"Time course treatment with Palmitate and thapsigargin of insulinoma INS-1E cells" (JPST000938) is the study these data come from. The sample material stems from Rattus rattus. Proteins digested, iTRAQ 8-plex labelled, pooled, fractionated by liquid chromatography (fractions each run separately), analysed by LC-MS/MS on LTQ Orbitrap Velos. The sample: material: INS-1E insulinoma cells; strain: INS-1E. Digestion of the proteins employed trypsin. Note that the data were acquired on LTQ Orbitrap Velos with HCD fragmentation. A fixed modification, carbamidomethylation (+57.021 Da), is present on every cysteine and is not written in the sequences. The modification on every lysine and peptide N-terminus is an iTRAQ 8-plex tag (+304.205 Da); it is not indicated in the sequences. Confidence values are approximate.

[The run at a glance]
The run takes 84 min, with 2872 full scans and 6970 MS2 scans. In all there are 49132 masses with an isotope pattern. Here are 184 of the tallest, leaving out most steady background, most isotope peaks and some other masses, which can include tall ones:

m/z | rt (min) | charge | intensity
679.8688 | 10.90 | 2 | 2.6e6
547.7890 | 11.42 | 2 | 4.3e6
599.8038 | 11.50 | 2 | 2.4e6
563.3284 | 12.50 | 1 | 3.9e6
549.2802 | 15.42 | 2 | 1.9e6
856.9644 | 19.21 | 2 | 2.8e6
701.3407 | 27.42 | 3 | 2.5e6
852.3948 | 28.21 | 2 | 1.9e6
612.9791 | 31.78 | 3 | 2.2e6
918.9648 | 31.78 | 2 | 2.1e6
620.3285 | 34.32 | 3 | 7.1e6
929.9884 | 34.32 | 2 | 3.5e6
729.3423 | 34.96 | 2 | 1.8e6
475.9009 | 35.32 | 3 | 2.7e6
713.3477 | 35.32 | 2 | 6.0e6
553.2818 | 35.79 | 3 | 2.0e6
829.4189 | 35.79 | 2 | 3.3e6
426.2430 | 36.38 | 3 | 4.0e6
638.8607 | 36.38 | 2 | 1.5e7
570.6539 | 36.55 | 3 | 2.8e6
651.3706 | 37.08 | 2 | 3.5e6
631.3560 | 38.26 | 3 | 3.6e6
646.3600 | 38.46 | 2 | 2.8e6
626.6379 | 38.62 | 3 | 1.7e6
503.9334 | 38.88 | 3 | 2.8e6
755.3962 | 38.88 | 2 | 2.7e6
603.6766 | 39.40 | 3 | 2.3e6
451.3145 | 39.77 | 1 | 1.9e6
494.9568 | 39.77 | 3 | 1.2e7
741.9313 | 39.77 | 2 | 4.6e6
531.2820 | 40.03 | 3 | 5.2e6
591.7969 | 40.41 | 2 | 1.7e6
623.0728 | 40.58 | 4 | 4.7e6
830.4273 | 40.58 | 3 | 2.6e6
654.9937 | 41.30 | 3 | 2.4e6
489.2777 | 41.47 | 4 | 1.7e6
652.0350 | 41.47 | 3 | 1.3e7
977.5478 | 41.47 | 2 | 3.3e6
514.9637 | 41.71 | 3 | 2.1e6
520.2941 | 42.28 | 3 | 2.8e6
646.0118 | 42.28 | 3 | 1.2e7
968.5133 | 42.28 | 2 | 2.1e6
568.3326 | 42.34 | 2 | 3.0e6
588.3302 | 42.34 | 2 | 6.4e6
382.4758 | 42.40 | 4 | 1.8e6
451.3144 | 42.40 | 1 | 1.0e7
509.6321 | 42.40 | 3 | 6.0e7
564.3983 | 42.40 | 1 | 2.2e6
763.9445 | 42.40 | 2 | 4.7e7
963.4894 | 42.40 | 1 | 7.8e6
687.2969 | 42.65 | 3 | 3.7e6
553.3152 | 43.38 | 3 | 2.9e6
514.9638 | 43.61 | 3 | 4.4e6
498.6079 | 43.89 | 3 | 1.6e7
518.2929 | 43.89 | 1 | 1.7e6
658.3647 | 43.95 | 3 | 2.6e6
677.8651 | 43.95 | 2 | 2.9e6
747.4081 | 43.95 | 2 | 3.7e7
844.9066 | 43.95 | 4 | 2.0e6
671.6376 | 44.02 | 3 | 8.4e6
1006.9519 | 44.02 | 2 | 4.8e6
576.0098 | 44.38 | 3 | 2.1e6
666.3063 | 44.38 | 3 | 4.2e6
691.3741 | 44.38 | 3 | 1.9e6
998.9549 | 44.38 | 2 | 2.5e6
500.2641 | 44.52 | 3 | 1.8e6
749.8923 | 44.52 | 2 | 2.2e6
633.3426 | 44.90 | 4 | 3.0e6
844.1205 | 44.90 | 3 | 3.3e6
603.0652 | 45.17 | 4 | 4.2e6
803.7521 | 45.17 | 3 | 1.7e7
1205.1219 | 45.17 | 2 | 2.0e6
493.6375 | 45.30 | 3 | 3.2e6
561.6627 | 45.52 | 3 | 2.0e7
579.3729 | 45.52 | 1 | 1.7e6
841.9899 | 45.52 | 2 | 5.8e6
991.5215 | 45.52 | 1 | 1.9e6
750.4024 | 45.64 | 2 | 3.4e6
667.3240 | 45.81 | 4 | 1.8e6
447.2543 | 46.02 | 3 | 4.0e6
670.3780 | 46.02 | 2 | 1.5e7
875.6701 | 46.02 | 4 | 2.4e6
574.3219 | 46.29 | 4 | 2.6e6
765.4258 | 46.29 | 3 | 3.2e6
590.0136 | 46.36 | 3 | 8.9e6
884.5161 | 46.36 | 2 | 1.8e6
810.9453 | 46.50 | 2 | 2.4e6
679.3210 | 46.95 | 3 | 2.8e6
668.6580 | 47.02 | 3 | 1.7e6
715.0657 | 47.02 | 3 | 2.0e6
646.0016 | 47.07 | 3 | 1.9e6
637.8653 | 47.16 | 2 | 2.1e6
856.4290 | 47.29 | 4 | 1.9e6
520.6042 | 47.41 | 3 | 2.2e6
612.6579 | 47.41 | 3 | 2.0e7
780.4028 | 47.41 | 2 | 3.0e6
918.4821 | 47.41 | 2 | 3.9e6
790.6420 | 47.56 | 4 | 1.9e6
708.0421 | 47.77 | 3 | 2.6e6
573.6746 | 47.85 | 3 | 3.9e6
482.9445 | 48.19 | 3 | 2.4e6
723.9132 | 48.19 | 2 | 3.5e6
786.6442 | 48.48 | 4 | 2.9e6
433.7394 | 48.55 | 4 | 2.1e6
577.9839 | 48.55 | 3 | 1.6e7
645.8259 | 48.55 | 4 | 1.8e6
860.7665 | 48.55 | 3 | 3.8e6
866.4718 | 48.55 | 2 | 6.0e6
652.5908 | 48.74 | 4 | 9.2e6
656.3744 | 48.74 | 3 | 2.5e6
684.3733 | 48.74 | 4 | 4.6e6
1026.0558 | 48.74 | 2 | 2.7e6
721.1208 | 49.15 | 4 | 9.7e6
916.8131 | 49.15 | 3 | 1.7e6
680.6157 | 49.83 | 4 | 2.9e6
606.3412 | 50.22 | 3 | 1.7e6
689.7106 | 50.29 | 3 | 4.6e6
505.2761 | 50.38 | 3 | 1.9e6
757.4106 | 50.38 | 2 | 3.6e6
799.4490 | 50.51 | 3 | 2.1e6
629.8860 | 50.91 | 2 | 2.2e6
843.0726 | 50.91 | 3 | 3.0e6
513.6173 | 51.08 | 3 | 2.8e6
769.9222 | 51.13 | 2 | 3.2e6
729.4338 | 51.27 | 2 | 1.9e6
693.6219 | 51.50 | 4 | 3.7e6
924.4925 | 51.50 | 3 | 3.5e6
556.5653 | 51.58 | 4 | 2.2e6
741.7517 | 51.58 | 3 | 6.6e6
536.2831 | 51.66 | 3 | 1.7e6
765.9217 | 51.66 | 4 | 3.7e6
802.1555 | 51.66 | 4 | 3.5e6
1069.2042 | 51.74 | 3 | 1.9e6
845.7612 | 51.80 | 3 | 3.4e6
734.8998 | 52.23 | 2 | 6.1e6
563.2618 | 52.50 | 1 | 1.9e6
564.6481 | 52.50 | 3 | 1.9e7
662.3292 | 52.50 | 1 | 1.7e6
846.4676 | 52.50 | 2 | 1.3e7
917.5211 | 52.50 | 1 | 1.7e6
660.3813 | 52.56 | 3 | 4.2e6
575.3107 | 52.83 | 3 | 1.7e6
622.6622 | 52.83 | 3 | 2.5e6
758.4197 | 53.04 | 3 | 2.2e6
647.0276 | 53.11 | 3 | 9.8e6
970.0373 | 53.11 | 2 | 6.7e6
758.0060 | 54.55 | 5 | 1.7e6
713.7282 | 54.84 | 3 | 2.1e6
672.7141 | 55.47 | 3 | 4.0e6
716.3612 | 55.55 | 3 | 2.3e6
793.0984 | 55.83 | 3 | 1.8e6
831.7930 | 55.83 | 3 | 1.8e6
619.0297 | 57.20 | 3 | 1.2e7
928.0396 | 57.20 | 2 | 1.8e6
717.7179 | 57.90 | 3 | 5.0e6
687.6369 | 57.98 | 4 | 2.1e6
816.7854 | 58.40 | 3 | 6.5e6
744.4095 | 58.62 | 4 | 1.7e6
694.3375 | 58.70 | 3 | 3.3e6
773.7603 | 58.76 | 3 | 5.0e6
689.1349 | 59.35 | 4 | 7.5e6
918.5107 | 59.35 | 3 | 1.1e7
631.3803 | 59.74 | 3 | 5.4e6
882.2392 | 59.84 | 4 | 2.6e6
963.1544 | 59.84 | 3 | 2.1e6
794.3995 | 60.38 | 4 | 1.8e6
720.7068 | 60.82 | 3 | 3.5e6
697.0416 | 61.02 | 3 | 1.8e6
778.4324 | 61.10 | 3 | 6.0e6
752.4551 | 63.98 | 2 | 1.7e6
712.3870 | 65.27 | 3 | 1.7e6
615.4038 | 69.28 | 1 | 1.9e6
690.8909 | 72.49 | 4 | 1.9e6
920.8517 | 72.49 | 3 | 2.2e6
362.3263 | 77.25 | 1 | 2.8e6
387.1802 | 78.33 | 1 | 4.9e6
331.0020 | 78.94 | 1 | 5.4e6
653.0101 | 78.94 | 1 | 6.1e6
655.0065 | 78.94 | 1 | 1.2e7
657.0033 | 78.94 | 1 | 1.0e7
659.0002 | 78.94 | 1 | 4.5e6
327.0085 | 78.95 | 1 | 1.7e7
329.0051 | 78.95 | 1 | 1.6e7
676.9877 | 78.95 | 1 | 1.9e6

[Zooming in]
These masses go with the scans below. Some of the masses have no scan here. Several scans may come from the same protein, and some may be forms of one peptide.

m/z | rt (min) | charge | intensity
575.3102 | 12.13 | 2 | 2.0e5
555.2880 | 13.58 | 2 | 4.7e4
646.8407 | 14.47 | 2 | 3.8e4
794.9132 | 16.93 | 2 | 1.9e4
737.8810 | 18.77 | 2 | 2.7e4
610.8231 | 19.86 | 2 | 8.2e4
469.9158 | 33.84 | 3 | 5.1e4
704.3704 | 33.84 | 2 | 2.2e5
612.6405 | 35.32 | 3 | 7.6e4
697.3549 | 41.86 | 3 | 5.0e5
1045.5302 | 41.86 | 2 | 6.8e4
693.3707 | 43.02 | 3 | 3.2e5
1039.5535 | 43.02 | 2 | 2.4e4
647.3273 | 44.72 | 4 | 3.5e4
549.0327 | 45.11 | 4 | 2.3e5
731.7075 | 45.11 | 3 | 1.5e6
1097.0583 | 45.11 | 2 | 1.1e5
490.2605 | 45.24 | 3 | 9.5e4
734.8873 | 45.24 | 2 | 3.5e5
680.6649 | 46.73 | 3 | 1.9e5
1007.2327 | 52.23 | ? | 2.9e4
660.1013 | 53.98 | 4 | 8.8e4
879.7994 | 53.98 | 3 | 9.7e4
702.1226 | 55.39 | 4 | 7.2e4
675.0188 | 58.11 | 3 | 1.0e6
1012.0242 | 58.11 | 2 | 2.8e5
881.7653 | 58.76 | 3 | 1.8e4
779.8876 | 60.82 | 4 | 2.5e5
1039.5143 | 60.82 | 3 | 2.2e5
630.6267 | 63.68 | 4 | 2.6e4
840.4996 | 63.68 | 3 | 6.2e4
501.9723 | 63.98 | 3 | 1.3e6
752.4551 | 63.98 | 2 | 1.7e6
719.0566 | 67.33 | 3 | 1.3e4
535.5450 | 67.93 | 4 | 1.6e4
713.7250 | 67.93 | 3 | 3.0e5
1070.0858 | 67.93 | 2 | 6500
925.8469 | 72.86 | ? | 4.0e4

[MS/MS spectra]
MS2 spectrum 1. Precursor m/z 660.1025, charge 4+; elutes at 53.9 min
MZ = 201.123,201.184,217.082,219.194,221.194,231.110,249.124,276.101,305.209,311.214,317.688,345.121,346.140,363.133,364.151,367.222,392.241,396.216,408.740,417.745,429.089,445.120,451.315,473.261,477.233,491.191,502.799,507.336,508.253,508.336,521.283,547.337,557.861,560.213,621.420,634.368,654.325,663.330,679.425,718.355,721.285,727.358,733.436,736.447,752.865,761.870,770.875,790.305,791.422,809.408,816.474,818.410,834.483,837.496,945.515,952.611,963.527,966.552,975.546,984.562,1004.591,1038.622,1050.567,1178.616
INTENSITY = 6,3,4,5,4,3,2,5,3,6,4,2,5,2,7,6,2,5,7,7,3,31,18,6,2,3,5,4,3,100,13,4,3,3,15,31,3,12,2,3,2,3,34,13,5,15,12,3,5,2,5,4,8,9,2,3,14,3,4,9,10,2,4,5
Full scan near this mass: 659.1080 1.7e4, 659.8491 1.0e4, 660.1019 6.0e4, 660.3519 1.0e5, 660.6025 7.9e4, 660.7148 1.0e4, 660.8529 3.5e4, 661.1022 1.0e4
Top hit: SELVTESQM[Oxidation]QSIFTDIGK
Probability correct: 99%
Runners-up: none in contention
Protein: Nucleoporin 160 (Nup160, D3ZBL6, Rattus norvegicus)
Labelled peaks:
* 508.336 = y2
* 733.436 = b4
* 634.368 = b3
* 451.315 = y1
* 621.420 = y3
* 963.527 = b6
* 736.447 = y4
* 521.283 = b2
* 837.496 = y5
* 984.562 = y6
* 834.483 = b5
* 364.151 = int FTD
* 311.214 = y3++
* 201.123 = int VT
* 276.101 = int QM[Oxidation]
* 346.140 = int FTD-H2O
* 816.474 = b5-H2O
* 1178.616 = b8
* 217.082 = int ES
* 1050.567 = b7
* 491.191 = int SQM[Oxidation]Q
* 305.209 = cleaved tag
* 966.552 = y6-H2O
* 231.110 = int FT-H2O
* 363.133 = int SQM[Oxidation]
* 249.124 = int FT
* 392.241 = b1
* 345.121 = int SQM[Oxidation]-H2O
* 945.515 = b6-H2O
* 477.233 = int IFTD

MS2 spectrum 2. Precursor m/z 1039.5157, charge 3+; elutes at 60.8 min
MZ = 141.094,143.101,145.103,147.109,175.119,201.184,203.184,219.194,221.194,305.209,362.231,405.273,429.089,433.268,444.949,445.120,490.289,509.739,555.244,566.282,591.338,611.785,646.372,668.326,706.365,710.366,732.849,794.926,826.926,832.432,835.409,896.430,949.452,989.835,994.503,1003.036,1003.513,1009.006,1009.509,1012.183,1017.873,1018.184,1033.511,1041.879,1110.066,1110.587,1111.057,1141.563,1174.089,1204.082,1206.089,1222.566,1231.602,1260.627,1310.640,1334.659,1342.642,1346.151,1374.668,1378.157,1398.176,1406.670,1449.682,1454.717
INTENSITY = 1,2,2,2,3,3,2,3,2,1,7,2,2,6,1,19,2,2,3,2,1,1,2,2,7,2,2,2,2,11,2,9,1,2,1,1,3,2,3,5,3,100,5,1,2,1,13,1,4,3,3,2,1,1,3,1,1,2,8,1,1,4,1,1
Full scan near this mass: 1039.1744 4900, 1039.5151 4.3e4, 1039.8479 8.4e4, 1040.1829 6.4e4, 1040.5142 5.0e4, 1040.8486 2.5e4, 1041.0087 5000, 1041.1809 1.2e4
Top hit: GAGTDENCLIEILASRTN[Deamidated]GEIFQM[Oxidation]R
Probability correct: 90%
Runners-up: none in contention
Protein: Annexin A10 (Anxa10, A0ABK0L9T9, Rattus norvegicus)
Labelled peaks:
* 1018.184 = prec-CH4SO+++
* 1111.057 = b18++
* 832.432 = y7-CH4SO
* 896.430 = y7
* 362.231 = b1
* 706.365 = b5
* 433.268 = b2
* 1033.511 = prec-H2O+++
* 1174.089 = y20-CH4SO++
* 175.119 = y1
* 1206.089 = y20++
* 1310.640 = y23-CH4SO++
* 1204.082 = b20++
* 794.926 = y14-CH4SO++
* 405.273 = a2
* 646.372 = y5-CH4SO
* 490.289 = b3
* 1222.566 = b9
* 710.366 = y5
* 835.409 = b6
* 826.926 = y14++
* 1346.151 = y24-CH4SO++
* 305.209 = cleaved tag
* 591.338 = b4
* 1342.642 = y23++
* 1398.176 = b23++
* 994.503 = b16-NH3++
* 949.452 = b7
* 1260.627 = b21++
* 1378.157 = y24++
* 1141.563 = y19++

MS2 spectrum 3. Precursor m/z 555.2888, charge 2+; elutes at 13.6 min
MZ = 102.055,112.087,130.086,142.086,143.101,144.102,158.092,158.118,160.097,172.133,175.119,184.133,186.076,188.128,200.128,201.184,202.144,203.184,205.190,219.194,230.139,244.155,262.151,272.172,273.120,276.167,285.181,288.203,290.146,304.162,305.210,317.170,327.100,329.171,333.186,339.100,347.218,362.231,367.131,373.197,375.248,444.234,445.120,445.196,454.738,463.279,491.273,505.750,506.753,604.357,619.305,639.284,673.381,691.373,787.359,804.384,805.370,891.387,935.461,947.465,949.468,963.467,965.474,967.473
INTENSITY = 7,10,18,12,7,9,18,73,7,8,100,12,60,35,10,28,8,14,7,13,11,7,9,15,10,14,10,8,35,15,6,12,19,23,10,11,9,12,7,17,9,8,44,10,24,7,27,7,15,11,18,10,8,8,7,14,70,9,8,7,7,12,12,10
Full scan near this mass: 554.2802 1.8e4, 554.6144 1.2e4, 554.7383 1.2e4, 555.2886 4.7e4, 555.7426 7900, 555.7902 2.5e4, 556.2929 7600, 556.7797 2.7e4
Top hit: GELSEDR
Probability correct: 99%
Runners-up: none in contention
Protein: UPF2, regulator of nonsense mediated mRNA decay (Upf2, A0ABK0L3P4, Rattus norvegicus)
Labelled peaks:
* 175.119 = y1
* 290.146 = y2
* 491.273 = b2
* 619.305 = y5
* 158.092 = y1-NH3
* 362.231 = b1
* 604.357 = b3
* 112.087 = imm(R-NH3)
* 445.196 = int LSED
* 273.120 = y2-NH3
* 691.373 = b4
* 673.381 = b4-H2O
* 935.461 = b6
* 463.279 = a2
* 102.055 = imm(E)
* 305.210 = cleaved tag

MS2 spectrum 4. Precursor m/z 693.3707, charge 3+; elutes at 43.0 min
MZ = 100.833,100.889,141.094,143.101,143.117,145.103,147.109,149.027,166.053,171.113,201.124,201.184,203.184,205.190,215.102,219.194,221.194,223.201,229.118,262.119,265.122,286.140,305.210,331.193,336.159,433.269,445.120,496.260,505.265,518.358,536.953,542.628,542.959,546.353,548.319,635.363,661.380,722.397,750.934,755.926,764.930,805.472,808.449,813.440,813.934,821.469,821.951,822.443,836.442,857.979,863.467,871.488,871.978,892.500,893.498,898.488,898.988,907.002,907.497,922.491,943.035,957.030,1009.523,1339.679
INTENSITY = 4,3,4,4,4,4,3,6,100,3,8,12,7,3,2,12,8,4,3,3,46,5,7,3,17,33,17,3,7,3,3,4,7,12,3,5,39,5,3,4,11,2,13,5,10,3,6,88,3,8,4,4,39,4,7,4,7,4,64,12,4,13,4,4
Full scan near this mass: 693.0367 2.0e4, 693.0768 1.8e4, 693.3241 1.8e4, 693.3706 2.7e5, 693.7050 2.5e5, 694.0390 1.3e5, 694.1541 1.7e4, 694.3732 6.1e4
Top hit: QLDFNSSKDVAVM[Oxidation]
Probability correct: 99%
Runners-up: none in contention
Protein: Coatomer subunit alpha (Copa, G3V6T1, Rattus norvegicus)
Labelled peaks:
* 166.053 = y1
* 822.443 = b9++
* 907.497 = b11++
* 265.122 = y2
* 871.978 = b10++
* 661.380 = b3
* 433.269 = b1
* 336.159 = y3
* 957.030 = b12++
* 808.449 = b4
* 546.353 = b2
* 922.491 = b5
* 764.930 = b8++
* 813.934 = b9-NH3++
* 201.124 = y2-CH4SO
* 898.988 = b11-NH3++
* 305.210 = cleaved tag
* 286.140 = int DVA
* 813.440 = b9-H2O++
* 722.397 = int SSKD
* 635.363 = int SKD
* 898.488 = b11-H2O++
* 755.926 = b8-H2O++
* 863.467 = b10-NH3++
* 143.117 = int VA-CO
* 1009.523 = b6
* 229.118 = int LD
* 262.119 = int FN
* 171.113 = int VA
* 518.358 = a2
* 215.102 = int DV

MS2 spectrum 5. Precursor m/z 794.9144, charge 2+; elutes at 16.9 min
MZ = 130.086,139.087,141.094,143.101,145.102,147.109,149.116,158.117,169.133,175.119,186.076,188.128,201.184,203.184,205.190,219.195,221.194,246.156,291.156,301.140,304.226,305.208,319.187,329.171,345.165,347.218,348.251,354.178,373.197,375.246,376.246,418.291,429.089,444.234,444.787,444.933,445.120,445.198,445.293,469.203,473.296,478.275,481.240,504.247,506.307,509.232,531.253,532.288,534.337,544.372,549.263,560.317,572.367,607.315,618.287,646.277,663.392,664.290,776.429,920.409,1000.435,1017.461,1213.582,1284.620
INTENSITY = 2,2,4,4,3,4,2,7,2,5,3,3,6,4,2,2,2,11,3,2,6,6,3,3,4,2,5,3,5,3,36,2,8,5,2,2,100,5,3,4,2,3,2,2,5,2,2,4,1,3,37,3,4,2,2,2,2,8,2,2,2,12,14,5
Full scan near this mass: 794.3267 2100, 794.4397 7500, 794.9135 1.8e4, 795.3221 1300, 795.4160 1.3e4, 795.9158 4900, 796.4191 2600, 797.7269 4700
Top hit: APVPGAQN[Deamidated]SSEAR
Probability correct: 99%
Runners-up: none in contention
Protein: Stomatin-like protein 2, mitochondrial (Stoml2, Q4FZT0, Rattus norvegicus)
Labelled peaks:
* 549.263 = y5
* 376.246 = b1
* 1213.582 = y12
* 1017.461 = y10
* 246.156 = y2
* 664.290 = y6
* 305.208 = cleaved tag
* 175.119 = y1
* 469.203 = int PGAQN[Deamidated]
* 572.367 = b3
* 544.372 = a3
* 354.178 = int PGAQ
* 509.232 = y10++
* 1000.435 = y10-NH3
* 646.277 = y6-H2O
* 920.409 = y9
* 531.253 = y5-H2O

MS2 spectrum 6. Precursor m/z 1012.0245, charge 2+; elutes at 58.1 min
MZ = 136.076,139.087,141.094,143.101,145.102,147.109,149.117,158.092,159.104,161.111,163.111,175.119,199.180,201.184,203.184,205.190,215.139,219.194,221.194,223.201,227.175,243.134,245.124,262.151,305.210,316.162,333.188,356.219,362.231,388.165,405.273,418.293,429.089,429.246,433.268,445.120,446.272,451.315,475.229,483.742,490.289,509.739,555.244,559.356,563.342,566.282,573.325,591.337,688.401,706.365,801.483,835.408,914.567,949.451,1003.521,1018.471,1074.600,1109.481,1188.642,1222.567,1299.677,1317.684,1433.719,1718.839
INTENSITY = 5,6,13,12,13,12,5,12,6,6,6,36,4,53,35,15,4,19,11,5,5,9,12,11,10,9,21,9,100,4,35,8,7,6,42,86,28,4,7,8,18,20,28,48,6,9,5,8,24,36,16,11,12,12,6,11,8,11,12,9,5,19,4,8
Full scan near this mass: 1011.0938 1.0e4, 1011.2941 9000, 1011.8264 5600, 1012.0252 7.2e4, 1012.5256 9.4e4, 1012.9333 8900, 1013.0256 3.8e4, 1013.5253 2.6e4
Relative to scan 2, the neutral mass is about 1093.49 Da lighter. The peaks in common include that scan's b2, b3, b4, b5, b6, b7, b9 and y1.
Top hit: GAGTDENCLIEILASR
Probability correct: 99%
Runners-up: none in contention
Protein: Annexin A10 (Anxa10, A0ABK0L9T9, Rattus norvegicus)
Labelled peaks:
* 362.231 = b1
* 559.356 = y5
* 433.268 = b2
* 706.365 = b5
* 175.119 = y1
* 405.273 = a2
* 446.272 = y4
* 688.401 = y6
* 333.188 = y3
* 1317.684 = y11
* 490.289 = b3
* 801.483 = y7
* 1188.642 = y10
* 949.451 = b7
* 914.567 = y8
* 245.124 = y2-NH3
* 158.092 = y1-NH3
* 1109.481 = b8
* 262.151 = y2
* 835.408 = b6
* 305.210 = cleaved tag
* 1222.567 = b9
* 243.134 = int IE
* 356.219 = int LIE
* 316.162 = y3-NH3
* 1074.600 = y9
* 591.337 = b4
* 1003.521 = prec-NH3++
* 429.246 = y4-NH3
* 563.342 = a4
* 1299.677 = y11-H2O
* 227.175 = int LI
* 573.325 = b4-H2O
* 199.180 = int LI-CO
* 215.139 = int IE-CO
* 388.165 = int NCL

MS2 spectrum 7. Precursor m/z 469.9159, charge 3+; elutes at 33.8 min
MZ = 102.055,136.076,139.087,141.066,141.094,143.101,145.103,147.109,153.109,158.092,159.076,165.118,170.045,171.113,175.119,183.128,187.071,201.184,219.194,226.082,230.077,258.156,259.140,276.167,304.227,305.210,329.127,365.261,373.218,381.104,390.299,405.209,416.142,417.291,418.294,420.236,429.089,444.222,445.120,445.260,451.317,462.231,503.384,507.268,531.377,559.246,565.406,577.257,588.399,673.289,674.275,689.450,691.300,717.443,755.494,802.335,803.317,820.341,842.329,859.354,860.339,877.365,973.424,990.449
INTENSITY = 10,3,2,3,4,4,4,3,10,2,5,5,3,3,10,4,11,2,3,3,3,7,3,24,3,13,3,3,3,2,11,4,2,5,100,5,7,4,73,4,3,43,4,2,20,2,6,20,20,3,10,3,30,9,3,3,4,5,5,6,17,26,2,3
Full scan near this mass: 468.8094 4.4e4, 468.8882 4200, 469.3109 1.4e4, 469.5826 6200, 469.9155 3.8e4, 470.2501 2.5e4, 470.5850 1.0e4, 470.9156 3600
Top hit: LLGENDGETR
Probability correct: 99%
Runners-up: none in contention
Protein: E3 ubiquitin-protein ligase HERC2 (Herc2, A0A0G2JUC9, Rattus norvegicus)
Labelled peaks:
* 418.294 = b1
* 462.231 = y4
* 691.300 = y6
* 877.365 = y8
* 276.167 = y2
* 531.377 = b2
* 588.399 = b3
* 577.257 = y5
* 860.339 = y8-NH3
* 305.210 = cleaved tag
* 187.071 = int GE
* 390.299 = a1
* 674.275 = y6-NH3
* 175.119 = y1
* 102.055 = imm(E)
* 717.443 = b4
* 258.156 = y2-H2O
* 859.354 = y8-H2O
* 159.076 = int GE-CO
* 820.341 = y7
* 503.384 = a2
* 803.317 = y7-NH3
* 444.222 = y4-H2O
* 405.209 = y3
* 673.289 = y6-H2O
* 171.113 = int LG
* 230.077 = int ND
* 990.449 = y9
* 259.140 = y2-NH3
* 689.450 = a4
* 802.335 = y7-H2O
* 559.246 = y5-H2O
* 416.142 = int GEND
* 973.424 = y9-NH3
* 158.092 = y1-NH3

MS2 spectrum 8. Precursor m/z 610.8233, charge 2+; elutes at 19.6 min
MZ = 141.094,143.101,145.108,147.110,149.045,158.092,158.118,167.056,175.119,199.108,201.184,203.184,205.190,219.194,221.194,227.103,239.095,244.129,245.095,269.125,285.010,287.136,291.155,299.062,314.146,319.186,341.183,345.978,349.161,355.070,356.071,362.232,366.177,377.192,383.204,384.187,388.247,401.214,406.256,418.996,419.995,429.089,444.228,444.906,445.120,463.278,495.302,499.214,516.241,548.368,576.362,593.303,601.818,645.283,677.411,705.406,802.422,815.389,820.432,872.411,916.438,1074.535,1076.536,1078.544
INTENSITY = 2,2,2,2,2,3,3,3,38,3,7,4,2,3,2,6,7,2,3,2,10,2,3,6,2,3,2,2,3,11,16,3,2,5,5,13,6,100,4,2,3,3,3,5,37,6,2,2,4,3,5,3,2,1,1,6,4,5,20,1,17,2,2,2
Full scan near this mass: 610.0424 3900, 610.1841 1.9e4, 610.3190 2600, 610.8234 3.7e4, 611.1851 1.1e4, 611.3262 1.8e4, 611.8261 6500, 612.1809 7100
Top hit: TGLEDPER
Probability correct: 99%
Runners-up: none in contention
Protein: Myosin-10 (Myh10, Q9JLT0, Rattus norvegicus)
Labelled peaks:
* 401.214 = y3
* 175.119 = y1
* 820.432 = b5
* 384.187 = y3-NH3
* 227.103 = int PE
* 463.278 = b2
* 705.406 = b4
* 576.362 = b3
* 383.204 = y3-H2O
* 815.389 = y7
* 802.422 = b5-H2O
* 406.256 = b1
* 516.241 = y4
* 548.368 = a3
* 158.092 = y1-NH3
* 199.108 = int PE-CO
* 601.818 = prec-H2O++
* 499.214 = y4-NH3
* 287.136 = y2-NH3
* 677.411 = a4
* 645.283 = y5

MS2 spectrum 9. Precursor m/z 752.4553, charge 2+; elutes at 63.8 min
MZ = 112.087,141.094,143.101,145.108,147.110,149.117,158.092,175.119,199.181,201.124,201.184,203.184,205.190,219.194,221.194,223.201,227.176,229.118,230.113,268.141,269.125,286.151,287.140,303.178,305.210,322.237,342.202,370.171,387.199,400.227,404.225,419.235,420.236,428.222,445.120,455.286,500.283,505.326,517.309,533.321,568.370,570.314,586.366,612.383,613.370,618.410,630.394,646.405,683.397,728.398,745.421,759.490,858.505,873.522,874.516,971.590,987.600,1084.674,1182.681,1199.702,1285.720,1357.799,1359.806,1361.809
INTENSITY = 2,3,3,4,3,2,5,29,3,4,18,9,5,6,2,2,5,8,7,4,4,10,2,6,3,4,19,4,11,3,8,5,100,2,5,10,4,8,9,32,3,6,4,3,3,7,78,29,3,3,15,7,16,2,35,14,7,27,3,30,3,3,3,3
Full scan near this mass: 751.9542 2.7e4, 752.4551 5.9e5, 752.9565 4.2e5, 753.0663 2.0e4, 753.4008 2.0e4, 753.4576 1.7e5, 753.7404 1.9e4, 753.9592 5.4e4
Top hit: DLLIDILTQR
Probability correct: 99%
Runners-up: none in contention
Protein: Annexin A10 (Anxa10, A0ABK0L9T9, Rattus norvegicus)
Labelled peaks:
* 420.236 = b1
* 630.394 = y5
* 874.516 = b5
* 533.321 = b2
* 646.405 = b3
* 175.119 = y1
* 1084.674 = y9
* 342.202 = int LID
* 858.505 = y7
* 745.421 = y6
* 971.590 = y8
* 387.199 = y3-NH3
* 455.286 = int LLID
* 286.151 = y2-NH3
* 517.309 = y4
* 505.326 = a2
* 229.118 = int ID
* 404.225 = y3
* 618.410 = a3
* 759.490 = b4
* 987.600 = b6
* 230.113 = int TQ
* 303.178 = y2
* 227.176 = int LL
* 158.092 = y1-NH3
* 500.283 = y4-NH3
* 201.124 = int ID-CO
* 613.370 = y5-NH3
* 728.398 = y6-NH3
* 199.181 = int LL-CO
* 305.210 = cleaved tag
* 612.383 = y5-H2O
* 112.087 = imm(R-NH3)

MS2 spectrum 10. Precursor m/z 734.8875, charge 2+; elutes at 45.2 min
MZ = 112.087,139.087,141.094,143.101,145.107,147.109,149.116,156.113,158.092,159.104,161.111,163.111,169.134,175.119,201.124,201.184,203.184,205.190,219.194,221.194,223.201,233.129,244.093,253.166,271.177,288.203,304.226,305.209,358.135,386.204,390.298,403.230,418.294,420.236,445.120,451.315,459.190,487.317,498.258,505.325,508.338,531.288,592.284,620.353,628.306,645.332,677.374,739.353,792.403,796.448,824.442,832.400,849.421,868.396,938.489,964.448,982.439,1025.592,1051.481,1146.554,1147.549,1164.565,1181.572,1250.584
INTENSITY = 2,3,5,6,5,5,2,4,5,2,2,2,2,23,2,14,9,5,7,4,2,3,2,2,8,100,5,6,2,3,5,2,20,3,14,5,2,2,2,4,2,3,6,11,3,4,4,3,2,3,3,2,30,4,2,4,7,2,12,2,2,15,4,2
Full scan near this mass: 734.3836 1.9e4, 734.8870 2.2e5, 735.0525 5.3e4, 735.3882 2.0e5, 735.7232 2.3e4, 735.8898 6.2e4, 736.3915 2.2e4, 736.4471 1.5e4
Top hit: LSDGFNGADLR
Probability correct: 99%
Runners-up: none in contention
Protein: 26S proteasome regulatory subunit 10B (Psmc6, A6KDZ6, Rattus norvegicus)
Labelled peaks:
* 288.203 = y2
* 849.421 = y8
* 175.119 = y1
* 418.294 = b1
* 1051.481 = y10
* 620.353 = b3
* 271.177 = y2-NH3
* 305.209 = cleaved tag
* 390.298 = a1
* 158.092 = y1-NH3
* 677.374 = b4
* 1181.572 = b9
* 964.448 = y9
* 505.325 = b2
* 645.332 = y6
* 531.288 = y5
* 824.442 = b5
* 628.306 = y6-NH3
* 386.204 = y3-NH3
* 796.448 = a5
* 832.400 = y8-NH3
* 358.135 = int NGAD
* 487.317 = b2-H2O
* 403.230 = y3
* 244.093 = int GAD
* 938.489 = b6
* 112.087 = imm(R-NH3)
* 792.403 = y7

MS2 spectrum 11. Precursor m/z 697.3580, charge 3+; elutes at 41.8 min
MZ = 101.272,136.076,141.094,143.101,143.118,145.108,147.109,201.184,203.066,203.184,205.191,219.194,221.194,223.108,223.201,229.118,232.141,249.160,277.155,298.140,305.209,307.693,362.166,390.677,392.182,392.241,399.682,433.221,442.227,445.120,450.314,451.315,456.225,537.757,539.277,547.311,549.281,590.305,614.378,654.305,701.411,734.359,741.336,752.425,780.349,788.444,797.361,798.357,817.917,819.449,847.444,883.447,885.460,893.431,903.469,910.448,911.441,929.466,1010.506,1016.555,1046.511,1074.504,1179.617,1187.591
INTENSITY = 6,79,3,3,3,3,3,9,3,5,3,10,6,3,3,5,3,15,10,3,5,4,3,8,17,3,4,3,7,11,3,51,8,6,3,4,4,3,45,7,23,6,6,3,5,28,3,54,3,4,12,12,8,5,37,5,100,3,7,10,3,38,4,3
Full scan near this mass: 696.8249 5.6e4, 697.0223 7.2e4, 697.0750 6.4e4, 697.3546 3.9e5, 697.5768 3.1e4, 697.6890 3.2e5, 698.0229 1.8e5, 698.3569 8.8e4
Top hit: SM[Oxidation]DSGIYLDSSYK
Probability correct: 99%
Runners-up: none in contention
Protein: Caspase-3 (Casp3, P55213, Rattus norvegicus)
Labelled peaks:
* 911.441 = b6
* 136.076 = imm(Y)
* 798.357 = b5
* 451.315 = y1
* 614.378 = y2
* 1074.504 = b7
* 903.469 = y5
* 788.444 = y4
* 701.411 = y3
* 392.182 = int YLD
* 249.160 = int IY-CO
* 883.447 = a6
* 847.444 = b6-CH4SO
* 277.155 = int IY
* 1016.555 = y6
* 885.460 = y5-H2O
* 654.305 = b3
* 1010.506 = b7-CH4SO
* 741.336 = b4
* 734.359 = b5-CH4SO
* 229.118 = int LD
* 780.349 = b5-H2O
* 305.209 = cleaved tag
* 893.431 = b6-H2O
* 307.693 = y2++
* 1179.617 = y7
* 1187.591 = b8
* 203.066 = int DS
* 1046.511 = a7
* 392.241 = b1
* 539.277 = b2
* 590.305 = y7++

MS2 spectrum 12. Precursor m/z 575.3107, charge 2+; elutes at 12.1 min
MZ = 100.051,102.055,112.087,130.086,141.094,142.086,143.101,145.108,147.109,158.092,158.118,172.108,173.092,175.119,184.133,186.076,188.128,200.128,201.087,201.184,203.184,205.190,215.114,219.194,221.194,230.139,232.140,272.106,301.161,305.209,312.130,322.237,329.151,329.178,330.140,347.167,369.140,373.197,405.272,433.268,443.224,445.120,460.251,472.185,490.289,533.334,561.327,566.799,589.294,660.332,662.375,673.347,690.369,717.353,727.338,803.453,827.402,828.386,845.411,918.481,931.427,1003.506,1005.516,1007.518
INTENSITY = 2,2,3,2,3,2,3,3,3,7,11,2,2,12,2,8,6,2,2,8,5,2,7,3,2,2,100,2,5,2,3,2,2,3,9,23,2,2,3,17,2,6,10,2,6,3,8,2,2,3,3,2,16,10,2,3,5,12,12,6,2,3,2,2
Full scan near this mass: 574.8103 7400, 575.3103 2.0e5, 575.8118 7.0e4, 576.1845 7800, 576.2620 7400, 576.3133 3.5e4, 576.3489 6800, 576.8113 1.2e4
Top hit: QGAEIDGR
Probability correct: 99%
Runners-up: none in contention
Protein: Nucleolin (Ncl, P13383, Rattus norvegicus)
Labelled peaks:
* 232.140 = y2
* 347.167 = y3
* 433.268 = b1
* 690.369 = b4
* 175.119 = y1
* 460.251 = y4
* 717.353 = y7
* 330.140 = y3-NH3
* 561.327 = b3
* 215.114 = y2-NH3
* 158.092 = y1-NH3
* 490.289 = b2
* 918.481 = b6
* 662.375 = a4
* 405.272 = a1
* 533.334 = a3
* 803.453 = b5
* 660.332 = y6
* 112.087 = imm(R-NH3)
* 329.151 = y3-H2O
* 305.209 = cleaved tag
* 589.294 = y5
* 566.799 = prec-NH3++
* 443.224 = y4-NH3
* 673.347 = b4-NH3
* 173.092 = int AE-CO
* 102.055 = imm(E)
* 201.087 = int AE

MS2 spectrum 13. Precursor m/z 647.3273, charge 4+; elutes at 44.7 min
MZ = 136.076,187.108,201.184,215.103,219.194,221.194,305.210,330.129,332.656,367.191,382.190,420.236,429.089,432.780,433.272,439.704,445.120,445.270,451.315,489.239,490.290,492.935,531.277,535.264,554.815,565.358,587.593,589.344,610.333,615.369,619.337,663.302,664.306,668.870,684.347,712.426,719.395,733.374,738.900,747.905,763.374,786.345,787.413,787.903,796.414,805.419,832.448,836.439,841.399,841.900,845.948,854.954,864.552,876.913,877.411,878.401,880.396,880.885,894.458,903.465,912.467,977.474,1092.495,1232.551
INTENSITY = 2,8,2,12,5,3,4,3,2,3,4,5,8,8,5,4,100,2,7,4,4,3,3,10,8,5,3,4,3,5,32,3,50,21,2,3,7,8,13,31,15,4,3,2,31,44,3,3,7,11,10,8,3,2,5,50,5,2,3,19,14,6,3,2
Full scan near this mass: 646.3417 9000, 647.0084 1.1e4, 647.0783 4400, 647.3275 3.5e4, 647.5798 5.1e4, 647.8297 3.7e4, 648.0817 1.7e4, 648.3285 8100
Top hit: DDEVDVDGTVEEDLGKSR
Probability correct: 99%
Runners-up: none in contention
Protein: Endoplasmin (Hsp90b1, Q66HD0, Rattus norvegicus)
Labelled peaks:
* 878.401 = b5
* 664.306 = b3
* 805.419 = y12++
* 619.337 = y8++
* 747.905 = y11++
* 796.414 = y12-H2O++
* 668.870 = y9++
* 903.465 = y14-H2O++
* 763.374 = b4
* 912.467 = y14++
* 738.900 = y11-H2O++
* 215.103 = int VD
* 535.264 = b2
* 845.948 = y13-H2O++
* 432.780 = y5++
* 854.954 = y13++
* 187.108 = int VD-CO
* 554.815 = y7++
* 719.395 = y10++
* 977.474 = b6
* 420.236 = b1
* 490.290 = y6++
* 305.210 = cleaved tag
* 330.129 = int DVD
* 864.552 = y5
* 1092.495 = b7
* 610.333 = y8-H2O++
* 1232.551 = b9-H2O

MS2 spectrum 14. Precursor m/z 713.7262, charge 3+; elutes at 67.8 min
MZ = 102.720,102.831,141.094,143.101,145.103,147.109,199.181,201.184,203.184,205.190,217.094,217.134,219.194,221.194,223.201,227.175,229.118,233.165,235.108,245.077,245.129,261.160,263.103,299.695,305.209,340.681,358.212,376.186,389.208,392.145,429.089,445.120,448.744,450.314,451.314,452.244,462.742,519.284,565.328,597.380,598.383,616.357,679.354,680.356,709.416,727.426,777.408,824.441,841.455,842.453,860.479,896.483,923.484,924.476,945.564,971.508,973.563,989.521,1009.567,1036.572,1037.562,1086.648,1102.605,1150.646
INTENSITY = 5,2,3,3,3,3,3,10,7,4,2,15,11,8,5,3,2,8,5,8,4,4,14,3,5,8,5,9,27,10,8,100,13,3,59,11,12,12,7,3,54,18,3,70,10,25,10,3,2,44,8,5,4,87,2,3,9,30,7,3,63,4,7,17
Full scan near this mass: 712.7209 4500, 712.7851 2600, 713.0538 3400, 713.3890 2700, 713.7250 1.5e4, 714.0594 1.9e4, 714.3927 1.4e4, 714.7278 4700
Top hit: M[Oxidation]LDPFLLFDEFK
Probability correct: 99%
Runners-up: none in contention
Protein: Pirin (Pir, Q5M827, Rattus norvegicus)
Labelled peaks:
* 924.476 = b5
* 680.356 = b3
* 1037.562 = b6
* 451.314 = y1
* 598.383 = y2
* 842.453 = y4
* 989.521 = y5
* 727.426 = y3
* 616.357 = b3-CH4SO
* 1150.646 = b7
* 217.134 = int PF-CO
* 263.103 = int FD
* 452.244 = b1
* 709.416 = y3-H2O
* 392.145 = int FDE
* 777.408 = b4
* 376.186 = int LFD
* 973.563 = b6-CH4SO
* 233.165 = int FL-CO
* 860.479 = b5-CH4SO
* 245.077 = int DE
* 1009.567 = a6
* 1102.605 = y6
* 565.328 = b2
* 305.209 = cleaved tag
* 896.483 = a5
* 235.108 = int FD-CO
* 358.212 = int PFL
* 1086.648 = b7-CH4SO
* 245.129 = int PF
* 261.160 = int FL
* 199.181 = int LL-CO
* 824.441 = y4-H2O
* 971.508 = y5-H2O
* 227.175 = int LL
* 299.695 = y2++
* 229.118 = int LD

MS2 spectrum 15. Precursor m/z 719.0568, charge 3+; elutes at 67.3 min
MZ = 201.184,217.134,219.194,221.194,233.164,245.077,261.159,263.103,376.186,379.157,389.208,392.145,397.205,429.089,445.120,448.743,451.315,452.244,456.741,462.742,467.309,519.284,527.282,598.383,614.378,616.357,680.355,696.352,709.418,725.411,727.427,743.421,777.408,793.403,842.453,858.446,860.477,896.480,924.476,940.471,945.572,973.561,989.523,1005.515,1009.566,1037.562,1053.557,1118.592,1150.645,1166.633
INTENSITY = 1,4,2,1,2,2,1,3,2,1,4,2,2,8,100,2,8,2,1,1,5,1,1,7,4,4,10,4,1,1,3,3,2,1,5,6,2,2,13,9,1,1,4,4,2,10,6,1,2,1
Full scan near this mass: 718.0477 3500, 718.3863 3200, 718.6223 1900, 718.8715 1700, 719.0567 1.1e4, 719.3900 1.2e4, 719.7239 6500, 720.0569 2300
Relative to scan 14, the neutral mass is about 15.99 Da heavier. The peaks in common include that scan's y1, y2, y3, y4 and y5. Moved by the same mass: scan 14's b3 to 696.352, b4 to 793.403, b5 to 940.471, b6 to 1053.557, b7 to 1166.633.
Top hit: M[Dioxidation]LDPFLLFDEFK
Probability correct: 90%
Runners-up: none in contention
Protein: Pirin (Pir, Q5M827, Rattus norvegicus)
Labelled peaks:
* 940.471 = b5
* 451.315 = y1
* 598.383 = y2
* 1053.557 = b6
* 842.453 = y4
* 989.523 = y5
* 696.352 = b3
* 727.427 = y3
* 709.418 = y3-H2O
* 1166.633 = b7
* 793.403 = b4

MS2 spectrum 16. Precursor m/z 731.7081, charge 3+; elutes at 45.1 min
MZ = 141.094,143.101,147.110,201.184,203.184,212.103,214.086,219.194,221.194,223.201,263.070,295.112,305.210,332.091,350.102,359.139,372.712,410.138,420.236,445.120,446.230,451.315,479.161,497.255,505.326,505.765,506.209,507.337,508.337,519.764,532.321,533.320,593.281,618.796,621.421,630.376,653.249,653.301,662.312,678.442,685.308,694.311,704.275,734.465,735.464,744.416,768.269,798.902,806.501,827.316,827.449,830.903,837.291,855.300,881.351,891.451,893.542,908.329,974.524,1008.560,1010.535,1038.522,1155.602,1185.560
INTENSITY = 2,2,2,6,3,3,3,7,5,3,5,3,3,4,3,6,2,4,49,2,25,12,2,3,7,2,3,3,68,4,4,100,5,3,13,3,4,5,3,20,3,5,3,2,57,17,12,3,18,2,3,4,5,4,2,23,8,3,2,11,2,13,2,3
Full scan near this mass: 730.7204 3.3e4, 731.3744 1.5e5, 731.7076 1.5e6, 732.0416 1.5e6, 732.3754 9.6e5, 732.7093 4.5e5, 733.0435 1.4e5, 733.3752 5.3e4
Top hit: DIPNM[Oxidation]FM[Oxidation]DSAGGLGK
Probability correct: 99%
Runners-up: none in contention
Protein: Erlin-2 (Erlin2, B5DEH2, Rattus norvegicus)
Labelled peaks:
* 533.320 = b2
* 508.337 = y2
* 735.464 = y5
* 420.236 = b1
* 891.451 = b5
* 678.442 = y4
* 806.501 = y6
* 744.416 = b4
* 1038.522 = b6
* 621.421 = y3
* 451.315 = y1
* 768.269 = int PNM[Oxidation]FM[Oxidation]D
* 1008.560 = y8
* 893.542 = y7
* 505.326 = a2
* 359.139 = int PNM[Oxidation]
* 263.070 = int M[Oxidation]D
* 653.249 = int PNM[Oxidation]FM[Oxidation]
* 830.903 = y13++
* 410.138 = int FM[Oxidation]D
* 332.091 = int M[Oxidation]DS-H2O
* 305.210 = cleaved tag
* 827.449 = b5-CH4SO
* 295.112 = int M[Oxidation]F
* 798.902 = y13-CH4SO++
* 1185.560 = b7
* 350.102 = int M[Oxidation]DS
* 630.376 = b3
* 212.103 = int PN
* 506.209 = int PNM[Oxidation]F
* 974.524 = b6-CH4SO
* 1010.535 = a6
* 1155.602 = y9

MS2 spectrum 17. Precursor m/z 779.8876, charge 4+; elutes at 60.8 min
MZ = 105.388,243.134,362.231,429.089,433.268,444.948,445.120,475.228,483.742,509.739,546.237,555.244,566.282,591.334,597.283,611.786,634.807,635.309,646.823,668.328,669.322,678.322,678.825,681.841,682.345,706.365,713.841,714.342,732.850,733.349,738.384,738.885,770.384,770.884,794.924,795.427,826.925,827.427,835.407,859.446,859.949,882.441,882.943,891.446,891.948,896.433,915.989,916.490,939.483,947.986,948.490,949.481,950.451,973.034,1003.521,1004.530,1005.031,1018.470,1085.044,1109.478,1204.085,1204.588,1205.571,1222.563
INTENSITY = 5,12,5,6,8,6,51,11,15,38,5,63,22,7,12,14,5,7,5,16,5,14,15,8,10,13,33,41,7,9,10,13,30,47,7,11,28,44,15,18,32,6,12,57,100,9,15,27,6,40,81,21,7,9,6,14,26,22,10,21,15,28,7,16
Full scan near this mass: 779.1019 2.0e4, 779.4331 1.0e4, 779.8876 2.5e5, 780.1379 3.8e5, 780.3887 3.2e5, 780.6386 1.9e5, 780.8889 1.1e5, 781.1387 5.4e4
Same neutral mass as scan 2, at another charge and at about the same time. Recurring here: scan 2's b2, b4, b5, b6, b9, b20++, y7 and y14++.
Top hit: GAGTDENCLIEILASRTN[Deamidated]GEIFQM[Oxidation]R
Probability correct: 90%
Runners-up: none in contention
Protein: Annexin A10 (Anxa10, A0ABK0L9T9, Rattus norvegicus)
Labelled peaks:
* 891.948 = y15++ M+1
* 948.490 = y16++ M+1
* 891.446 = y15++
* 770.884 = y13++ M+1
* 827.427 = y14++ M+1
* 714.342 = y12++ M+1
* 947.986 = y16++
* 713.841 = y12++
* 859.949 = y15-CH4SO++ M+1
* 770.384 = y13++
* 1204.588 = b20++ M+1
* 826.925 = y14++
* 916.490 = y16-CH4SO++ M+1
* 1005.031 = y17++ M+1
* 1109.478 = b8
* 859.446 = y15-CH4SO++
* 1222.563 = b9
* 835.407 = b6
* 678.825 = y11++ M+1
* 1204.085 = b20++
* 915.989 = y16-CH4SO++
* 678.322 = y11++
* 1004.530 = y17++
* 706.365 = b5
* 738.885 = y13-CH4SO++ M+1
* 882.943 = y15-NH3++
* 597.283 = y4
* 795.427 = y14-CH4SO++ M+1
* 738.384 = y13-CH4SO++
* 682.345 = y12-CH4SO++ M+1
* 896.433 = y7
* 433.268 = b2
* 681.841 = y12-CH4SO++
* 635.309 = y10++ M+1
* 591.334 = b4
* 794.924 = y14-CH4SO++
* 939.483 = y16-NH3++
* 882.441 = y15-H2O++
* 669.322 = y11-H2O++
* 362.231 = b1
* 634.807 = y10++

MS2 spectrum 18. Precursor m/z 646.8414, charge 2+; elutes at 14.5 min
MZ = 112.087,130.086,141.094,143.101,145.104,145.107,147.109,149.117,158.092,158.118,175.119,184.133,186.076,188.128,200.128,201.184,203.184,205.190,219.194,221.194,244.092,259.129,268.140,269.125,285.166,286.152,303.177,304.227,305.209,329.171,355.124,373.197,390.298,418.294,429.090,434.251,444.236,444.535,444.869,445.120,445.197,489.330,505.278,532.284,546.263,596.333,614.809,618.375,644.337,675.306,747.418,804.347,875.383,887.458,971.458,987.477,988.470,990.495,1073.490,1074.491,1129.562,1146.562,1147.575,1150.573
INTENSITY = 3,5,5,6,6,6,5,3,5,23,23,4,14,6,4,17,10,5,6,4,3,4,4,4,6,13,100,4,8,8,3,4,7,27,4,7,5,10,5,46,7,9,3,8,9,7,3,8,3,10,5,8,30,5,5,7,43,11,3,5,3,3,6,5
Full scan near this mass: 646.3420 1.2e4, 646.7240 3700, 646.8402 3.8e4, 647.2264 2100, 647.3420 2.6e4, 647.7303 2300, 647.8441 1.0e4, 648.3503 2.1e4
Top hit: IAEEQDQR
Probability correct: 99%
Runners-up: none in contention
Protein: SUN domain-containing ossification factor (Suco, Q710E6, Rattus norvegicus)
Labelled peaks:
* 303.177 = y2
* 875.383 = y7
* 418.294 = b1
* 175.119 = y1
* 286.152 = y2-NH3
* 990.495 = b6
* 675.306 = y5
* 546.263 = y4
* 489.330 = b2
* 305.209 = cleaved tag
* 804.347 = y6
* 618.375 = b3
* 390.298 = a1
* 285.166 = y2-H2O
* 747.418 = b4
* 158.092 = y1-NH3
* 244.092 = int QD
* 112.087 = imm(R-NH3)

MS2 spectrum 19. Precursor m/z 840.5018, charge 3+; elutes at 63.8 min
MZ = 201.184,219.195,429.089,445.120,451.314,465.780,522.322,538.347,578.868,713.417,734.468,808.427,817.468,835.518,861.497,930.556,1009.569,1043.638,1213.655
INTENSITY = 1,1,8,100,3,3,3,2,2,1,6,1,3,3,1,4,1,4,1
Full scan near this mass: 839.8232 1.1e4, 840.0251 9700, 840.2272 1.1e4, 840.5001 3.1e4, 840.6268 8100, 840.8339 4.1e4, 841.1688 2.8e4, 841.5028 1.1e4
Top hit: DLNGILLLDTALQTPVSK
Probability correct: 90%
Runners-up: none in contention
Protein: Dual E2 ubiquitin-conjugating enzyme/E3 ubiquitin-protein ligase BIRC6 (Birc6, A0A0G2JZ53, Rattus norvegicus)
Labelled peaks:
* 734.468 = y4
* 1043.638 = b7
* 930.556 = b6
* 835.518 = y5
* 451.314 = y1
* 817.468 = b5
* 538.347 = y2

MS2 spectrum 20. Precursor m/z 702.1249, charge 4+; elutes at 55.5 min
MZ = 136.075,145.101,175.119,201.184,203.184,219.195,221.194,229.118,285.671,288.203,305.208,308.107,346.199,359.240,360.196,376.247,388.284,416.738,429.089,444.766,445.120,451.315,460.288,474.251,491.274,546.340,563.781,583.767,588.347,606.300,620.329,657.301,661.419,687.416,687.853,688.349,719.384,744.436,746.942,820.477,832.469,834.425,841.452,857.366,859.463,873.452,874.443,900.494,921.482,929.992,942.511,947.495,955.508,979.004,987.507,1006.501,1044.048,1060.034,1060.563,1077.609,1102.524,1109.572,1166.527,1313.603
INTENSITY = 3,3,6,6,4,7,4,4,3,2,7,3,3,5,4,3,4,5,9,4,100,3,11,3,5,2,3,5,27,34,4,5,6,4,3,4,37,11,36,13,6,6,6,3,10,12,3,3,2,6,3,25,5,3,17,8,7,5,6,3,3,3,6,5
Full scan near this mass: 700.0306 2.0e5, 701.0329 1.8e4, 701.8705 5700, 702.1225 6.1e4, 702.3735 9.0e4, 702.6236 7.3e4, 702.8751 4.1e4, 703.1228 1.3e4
Top hit: ADDILDLKFCM[Oxidation]DGVQTALR
Probability correct: 99%
Runners-up: none in contention
Protein: Conserved oligomeric Golgi complex subunit 4 (Cog4, A6IZ72, Rattus norvegicus)
Labelled peaks:
* 719.384 = b4
* 746.942 = b8++
* 606.300 = b3
* 588.347 = y5
* 947.495 = b6
* 987.507 = y14++
* 820.477 = b9++
* 873.452 = y12++
* 460.288 = y4
* 744.436 = y7
* 859.463 = y8
* 1006.501 = y9
* 1044.048 = y15++
* 305.208 = cleaved tag
* 661.419 = int DLK
* 1166.527 = y10
* 929.992 = y13++
* 832.469 = b5
* 841.452 = y8-H2O
* 175.119 = y1
* 955.508 = y14-CH4SO++
* 1060.034 = b13++
* 1313.603 = y11
* 583.767 = y10++
* 491.274 = b2
* 657.301 = y11++
* 359.240 = y3
* 620.329 = y13+++
* 687.416 = y6
* 229.118 = int DI
* 900.494 = b10++
* 376.247 = b1
* 1109.572 = b14++
* 979.004 = y14-NH3++
* 1102.524 = y10-CH4SO
* 942.511 = y9-CH4SO
* 285.671 = y5-H2O++
* 308.107 = int FC
* 288.203 = y2
* 921.482 = y13-NH3++

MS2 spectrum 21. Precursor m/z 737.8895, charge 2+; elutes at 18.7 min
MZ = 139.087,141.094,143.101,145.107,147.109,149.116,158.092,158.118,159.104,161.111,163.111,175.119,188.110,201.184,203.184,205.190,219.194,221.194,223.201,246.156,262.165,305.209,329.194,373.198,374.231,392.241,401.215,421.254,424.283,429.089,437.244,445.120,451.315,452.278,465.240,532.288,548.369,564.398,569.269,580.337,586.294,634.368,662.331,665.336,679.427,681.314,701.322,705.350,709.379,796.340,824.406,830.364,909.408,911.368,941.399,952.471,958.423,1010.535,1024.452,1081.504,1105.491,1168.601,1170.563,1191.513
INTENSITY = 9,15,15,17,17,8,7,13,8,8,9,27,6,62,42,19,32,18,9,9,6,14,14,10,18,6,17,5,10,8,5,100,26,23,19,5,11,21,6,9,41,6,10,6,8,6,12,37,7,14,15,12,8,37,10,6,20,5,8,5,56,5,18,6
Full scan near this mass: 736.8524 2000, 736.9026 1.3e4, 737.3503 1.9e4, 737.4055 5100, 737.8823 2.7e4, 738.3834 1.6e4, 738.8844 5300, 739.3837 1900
Top hit: CSEDDLK
Probability correct: 90%
Runners-up: none in contention
Protein: RNA binding motif protein 28 (Rbm28, D4A5K7, Rattus norvegicus)
Labelled peaks:
* 911.368 = b5
* 451.315 = y1
* 564.398 = y2
* 465.240 = b1
* 305.209 = cleaved tag
* 796.340 = b4
* 1024.452 = b6
* 679.427 = y3
* 681.314 = b3
* 437.244 = a1
Likely co-fragmented peptide: FQEDQEM[Oxidation]AR [z=2] - y1 175.119, y2 246.156, b2 580.337, b3 709.379, b4 824.406, b5 952.471, b6 1081.504

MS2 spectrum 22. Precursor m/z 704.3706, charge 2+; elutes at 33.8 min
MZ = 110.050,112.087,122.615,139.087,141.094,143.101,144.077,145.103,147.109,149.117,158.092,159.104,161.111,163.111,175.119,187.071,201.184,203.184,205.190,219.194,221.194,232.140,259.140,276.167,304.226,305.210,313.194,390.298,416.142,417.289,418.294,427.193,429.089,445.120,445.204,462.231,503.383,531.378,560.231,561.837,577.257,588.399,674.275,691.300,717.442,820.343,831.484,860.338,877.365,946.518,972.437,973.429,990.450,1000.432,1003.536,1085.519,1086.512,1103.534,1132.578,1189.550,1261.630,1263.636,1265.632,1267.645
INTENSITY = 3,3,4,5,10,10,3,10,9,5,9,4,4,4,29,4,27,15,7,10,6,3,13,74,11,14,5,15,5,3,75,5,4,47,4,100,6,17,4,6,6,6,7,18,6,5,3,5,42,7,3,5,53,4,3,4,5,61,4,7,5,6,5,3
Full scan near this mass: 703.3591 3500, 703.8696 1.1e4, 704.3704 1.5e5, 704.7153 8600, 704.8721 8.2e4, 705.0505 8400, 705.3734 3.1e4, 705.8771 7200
Same neutral mass as scan 7, at another charge and at about the same time. Recurring here: that scan's y1, y2, y4, y5, y6, y7, y8 and y9.
Top hit: LLGENDGETR
Probability correct: 99%
Runners-up: none in contention
Protein: E3 ubiquitin-protein ligase HERC2 (Herc2, A0A0G2JUC9, Rattus norvegicus)
Labelled peaks:
* 462.231 = y4
* 418.294 = b1
* 276.167 = y2
* 990.450 = y9
* 877.365 = y8
* 175.119 = y1
* 691.300 = y6
* 531.378 = b2
* 390.298 = a1
* 305.210 = cleaved tag
* 259.140 = y2-NH3
* 158.092 = y1-NH3
* 946.518 = b6
* 674.275 = y6-NH3
* 503.383 = a2
* 577.257 = y5
* 717.442 = b4
* 588.399 = b3
* 416.142 = int GEND
* 820.343 = y7
* 860.338 = y8-NH3
* 973.429 = y9-NH3
* 187.071 = int GE
* 445.204 = y4-NH3
* 560.231 = y5-NH3
* 1132.578 = b8
* 112.087 = imm(R-NH3)
* 831.484 = b5
* 1003.536 = b7
* 972.437 = y9-H2O

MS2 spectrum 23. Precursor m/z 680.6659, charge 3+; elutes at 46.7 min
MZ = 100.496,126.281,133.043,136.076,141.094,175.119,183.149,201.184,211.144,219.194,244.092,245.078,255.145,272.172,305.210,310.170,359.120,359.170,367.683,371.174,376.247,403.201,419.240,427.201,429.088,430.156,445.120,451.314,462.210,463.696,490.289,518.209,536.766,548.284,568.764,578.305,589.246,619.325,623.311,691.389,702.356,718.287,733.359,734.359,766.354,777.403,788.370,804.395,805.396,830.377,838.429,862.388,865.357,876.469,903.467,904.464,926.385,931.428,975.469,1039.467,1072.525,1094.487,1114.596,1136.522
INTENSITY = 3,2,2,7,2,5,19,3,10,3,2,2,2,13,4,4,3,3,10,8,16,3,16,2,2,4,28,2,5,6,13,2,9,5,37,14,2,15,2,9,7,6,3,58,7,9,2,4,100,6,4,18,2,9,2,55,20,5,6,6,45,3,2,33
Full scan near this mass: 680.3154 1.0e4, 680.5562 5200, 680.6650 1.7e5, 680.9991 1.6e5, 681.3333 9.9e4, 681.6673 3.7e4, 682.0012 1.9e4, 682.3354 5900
Top hit: ANEDAVPLCM[Oxidation]AEFPR
Probability correct: 99%
Runners-up: none in contention
Protein: Alpha-ketoglutarate-dependent dioxygenase FTO (Fto, Q2A121, Rattus norvegicus)
Labelled peaks:
* 805.396 = b5
* 734.359 = b4
* 904.464 = b6
* 1072.525 = y9-CH4SO
* 568.764 = y9++
* 1136.522 = y9
* 926.385 = y7
* 183.149 = int PL-CO
* 862.388 = y7-CH4SO
* 376.247 = b1
* 419.240 = y3
* 619.325 = b3
* 272.172 = y2
* 490.289 = b2
* 211.144 = int PL
* 876.469 = a6
* 536.766 = y9-CH4SO++
* 777.403 = a5
* 371.174 = int PLC
* 766.354 = y6
* 702.356 = y6-CH4SO
* 1039.467 = y8
* 463.696 = y7++
* 975.469 = y8-CH4SO
* 718.287 = int PLCM[Oxidation]AE
* 548.284 = y4
* 175.119 = y1
* 430.156 = int NEDA
* 305.210 = cleaved tag
* 359.120 = int NED
* 255.145 = y2-NH3
* 589.246 = int PLCM[Oxidation]A
* 788.370 = b5-NH3
* 244.092 = int NE
* 518.209 = int PLCM[Oxidation]
* 133.043 = imm(C(cam))
* 1114.596 = b8
* 245.078 = int ED

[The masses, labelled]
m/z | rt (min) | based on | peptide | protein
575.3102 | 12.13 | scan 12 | QGAEIDGR | Ncl
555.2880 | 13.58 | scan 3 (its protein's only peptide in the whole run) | GELSEDR | Upf2 (rests on one peptide)
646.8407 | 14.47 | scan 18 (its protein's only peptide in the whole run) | IAEEQDQR | Suco (rests on one peptide)
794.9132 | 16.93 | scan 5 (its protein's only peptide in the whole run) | APVPGAQN[Deamidated]SSEAR | Stoml2 (rests on one peptide)
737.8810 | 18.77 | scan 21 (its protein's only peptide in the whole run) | CSEDDLK | Rbm28 (rests on one peptide)
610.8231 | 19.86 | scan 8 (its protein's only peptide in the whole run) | TGLEDPER | Myh10 (rests on one peptide)
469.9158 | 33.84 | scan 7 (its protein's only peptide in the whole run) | LLGENDGETR | Herc2 (rests on one peptide)
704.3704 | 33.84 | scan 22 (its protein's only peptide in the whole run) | LLGENDGETR | Herc2 (rests on one peptide)
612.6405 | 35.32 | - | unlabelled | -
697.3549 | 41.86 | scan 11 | SM[Oxidation]DSGIYLDSSYK | Casp3
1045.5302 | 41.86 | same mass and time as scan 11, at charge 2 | SM[Oxidation]DSGIYLDSSYK | Casp3
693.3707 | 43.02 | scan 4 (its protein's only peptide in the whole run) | QLDFNSSKDVAVM[Oxidation] | Copa (rests on one peptide)
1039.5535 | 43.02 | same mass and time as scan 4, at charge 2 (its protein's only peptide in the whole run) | QLDFNSSKDVAVM[Oxidation] | Copa (rests on one peptide)
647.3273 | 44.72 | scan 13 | DDEVDVDGTVEEDLGKSR | Hsp90b1
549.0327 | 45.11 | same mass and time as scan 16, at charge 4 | DIPNM[Oxidation]FM[Oxidation]DSAGGLGK | Erlin2
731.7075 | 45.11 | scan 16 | DIPNM[Oxidation]FM[Oxidation]DSAGGLGK | Erlin2
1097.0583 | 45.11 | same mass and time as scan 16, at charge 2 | DIPNM[Oxidation]FM[Oxidation]DSAGGLGK | Erlin2
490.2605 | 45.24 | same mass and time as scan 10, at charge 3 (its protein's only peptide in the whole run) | LSDGFNGADLR | Psmc6 (rests on one peptide)
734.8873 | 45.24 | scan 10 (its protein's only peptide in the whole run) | LSDGFNGADLR | Psmc6 (rests on one peptide)
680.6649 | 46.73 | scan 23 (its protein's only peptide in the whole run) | ANEDAVPLCM[Oxidation]AEFPR | Fto (rests on one peptide)
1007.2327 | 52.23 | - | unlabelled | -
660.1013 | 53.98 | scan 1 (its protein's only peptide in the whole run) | SELVTESQM[Oxidation]QSIFTDIGK | Nup160 (rests on one peptide)
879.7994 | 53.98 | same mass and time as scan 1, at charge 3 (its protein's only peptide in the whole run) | SELVTESQM[Oxidation]QSIFTDIGK | Nup160 (rests on one peptide)
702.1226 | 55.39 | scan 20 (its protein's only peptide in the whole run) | ADDILDLKFCM[Oxidation]DGVQTALR | Cog4 (rests on one peptide)
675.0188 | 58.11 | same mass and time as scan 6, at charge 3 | GAGTDENCLIEILASR | Anxa10
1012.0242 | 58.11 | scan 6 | GAGTDENCLIEILASR | Anxa10
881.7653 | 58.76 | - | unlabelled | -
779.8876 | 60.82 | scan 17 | GAGTDENCLIEILASRTN[Deamidated]GEIFQM[Oxidation]R | Anxa10
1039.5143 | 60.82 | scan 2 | GAGTDENCLIEILASRTN[Deamidated]GEIFQM[Oxidation]R | Anxa10
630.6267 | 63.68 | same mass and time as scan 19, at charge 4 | DLNGILLLDTALQTPVSK | Birc6
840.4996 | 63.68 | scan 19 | DLNGILLLDTALQTPVSK | Birc6
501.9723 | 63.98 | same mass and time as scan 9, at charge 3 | DLLIDILTQR | Anxa10
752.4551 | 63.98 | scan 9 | DLLIDILTQR | Anxa10
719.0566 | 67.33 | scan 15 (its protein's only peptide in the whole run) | M[Dioxidation]LDPFLLFDEFK | Pir (rests on one peptide)
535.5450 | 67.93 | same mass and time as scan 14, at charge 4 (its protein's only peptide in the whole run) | M[Oxidation]LDPFLLFDEFK | Pir (rests on one peptide)
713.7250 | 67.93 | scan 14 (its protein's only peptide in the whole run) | M[Oxidation]LDPFLLFDEFK | Pir (rests on one peptide)
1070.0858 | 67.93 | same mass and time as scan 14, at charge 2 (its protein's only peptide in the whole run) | M[Oxidation]LDPFLLFDEFK | Pir (rests on one peptide)
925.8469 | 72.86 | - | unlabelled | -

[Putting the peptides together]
- Scans 2, 6, 9 and 17: 3 peptides of Annexin A10 (Anxa10, A0ABK0L9T9, Rattus norvegicus). These scans cover residues 43-52 and 109-133 of its 329 residues.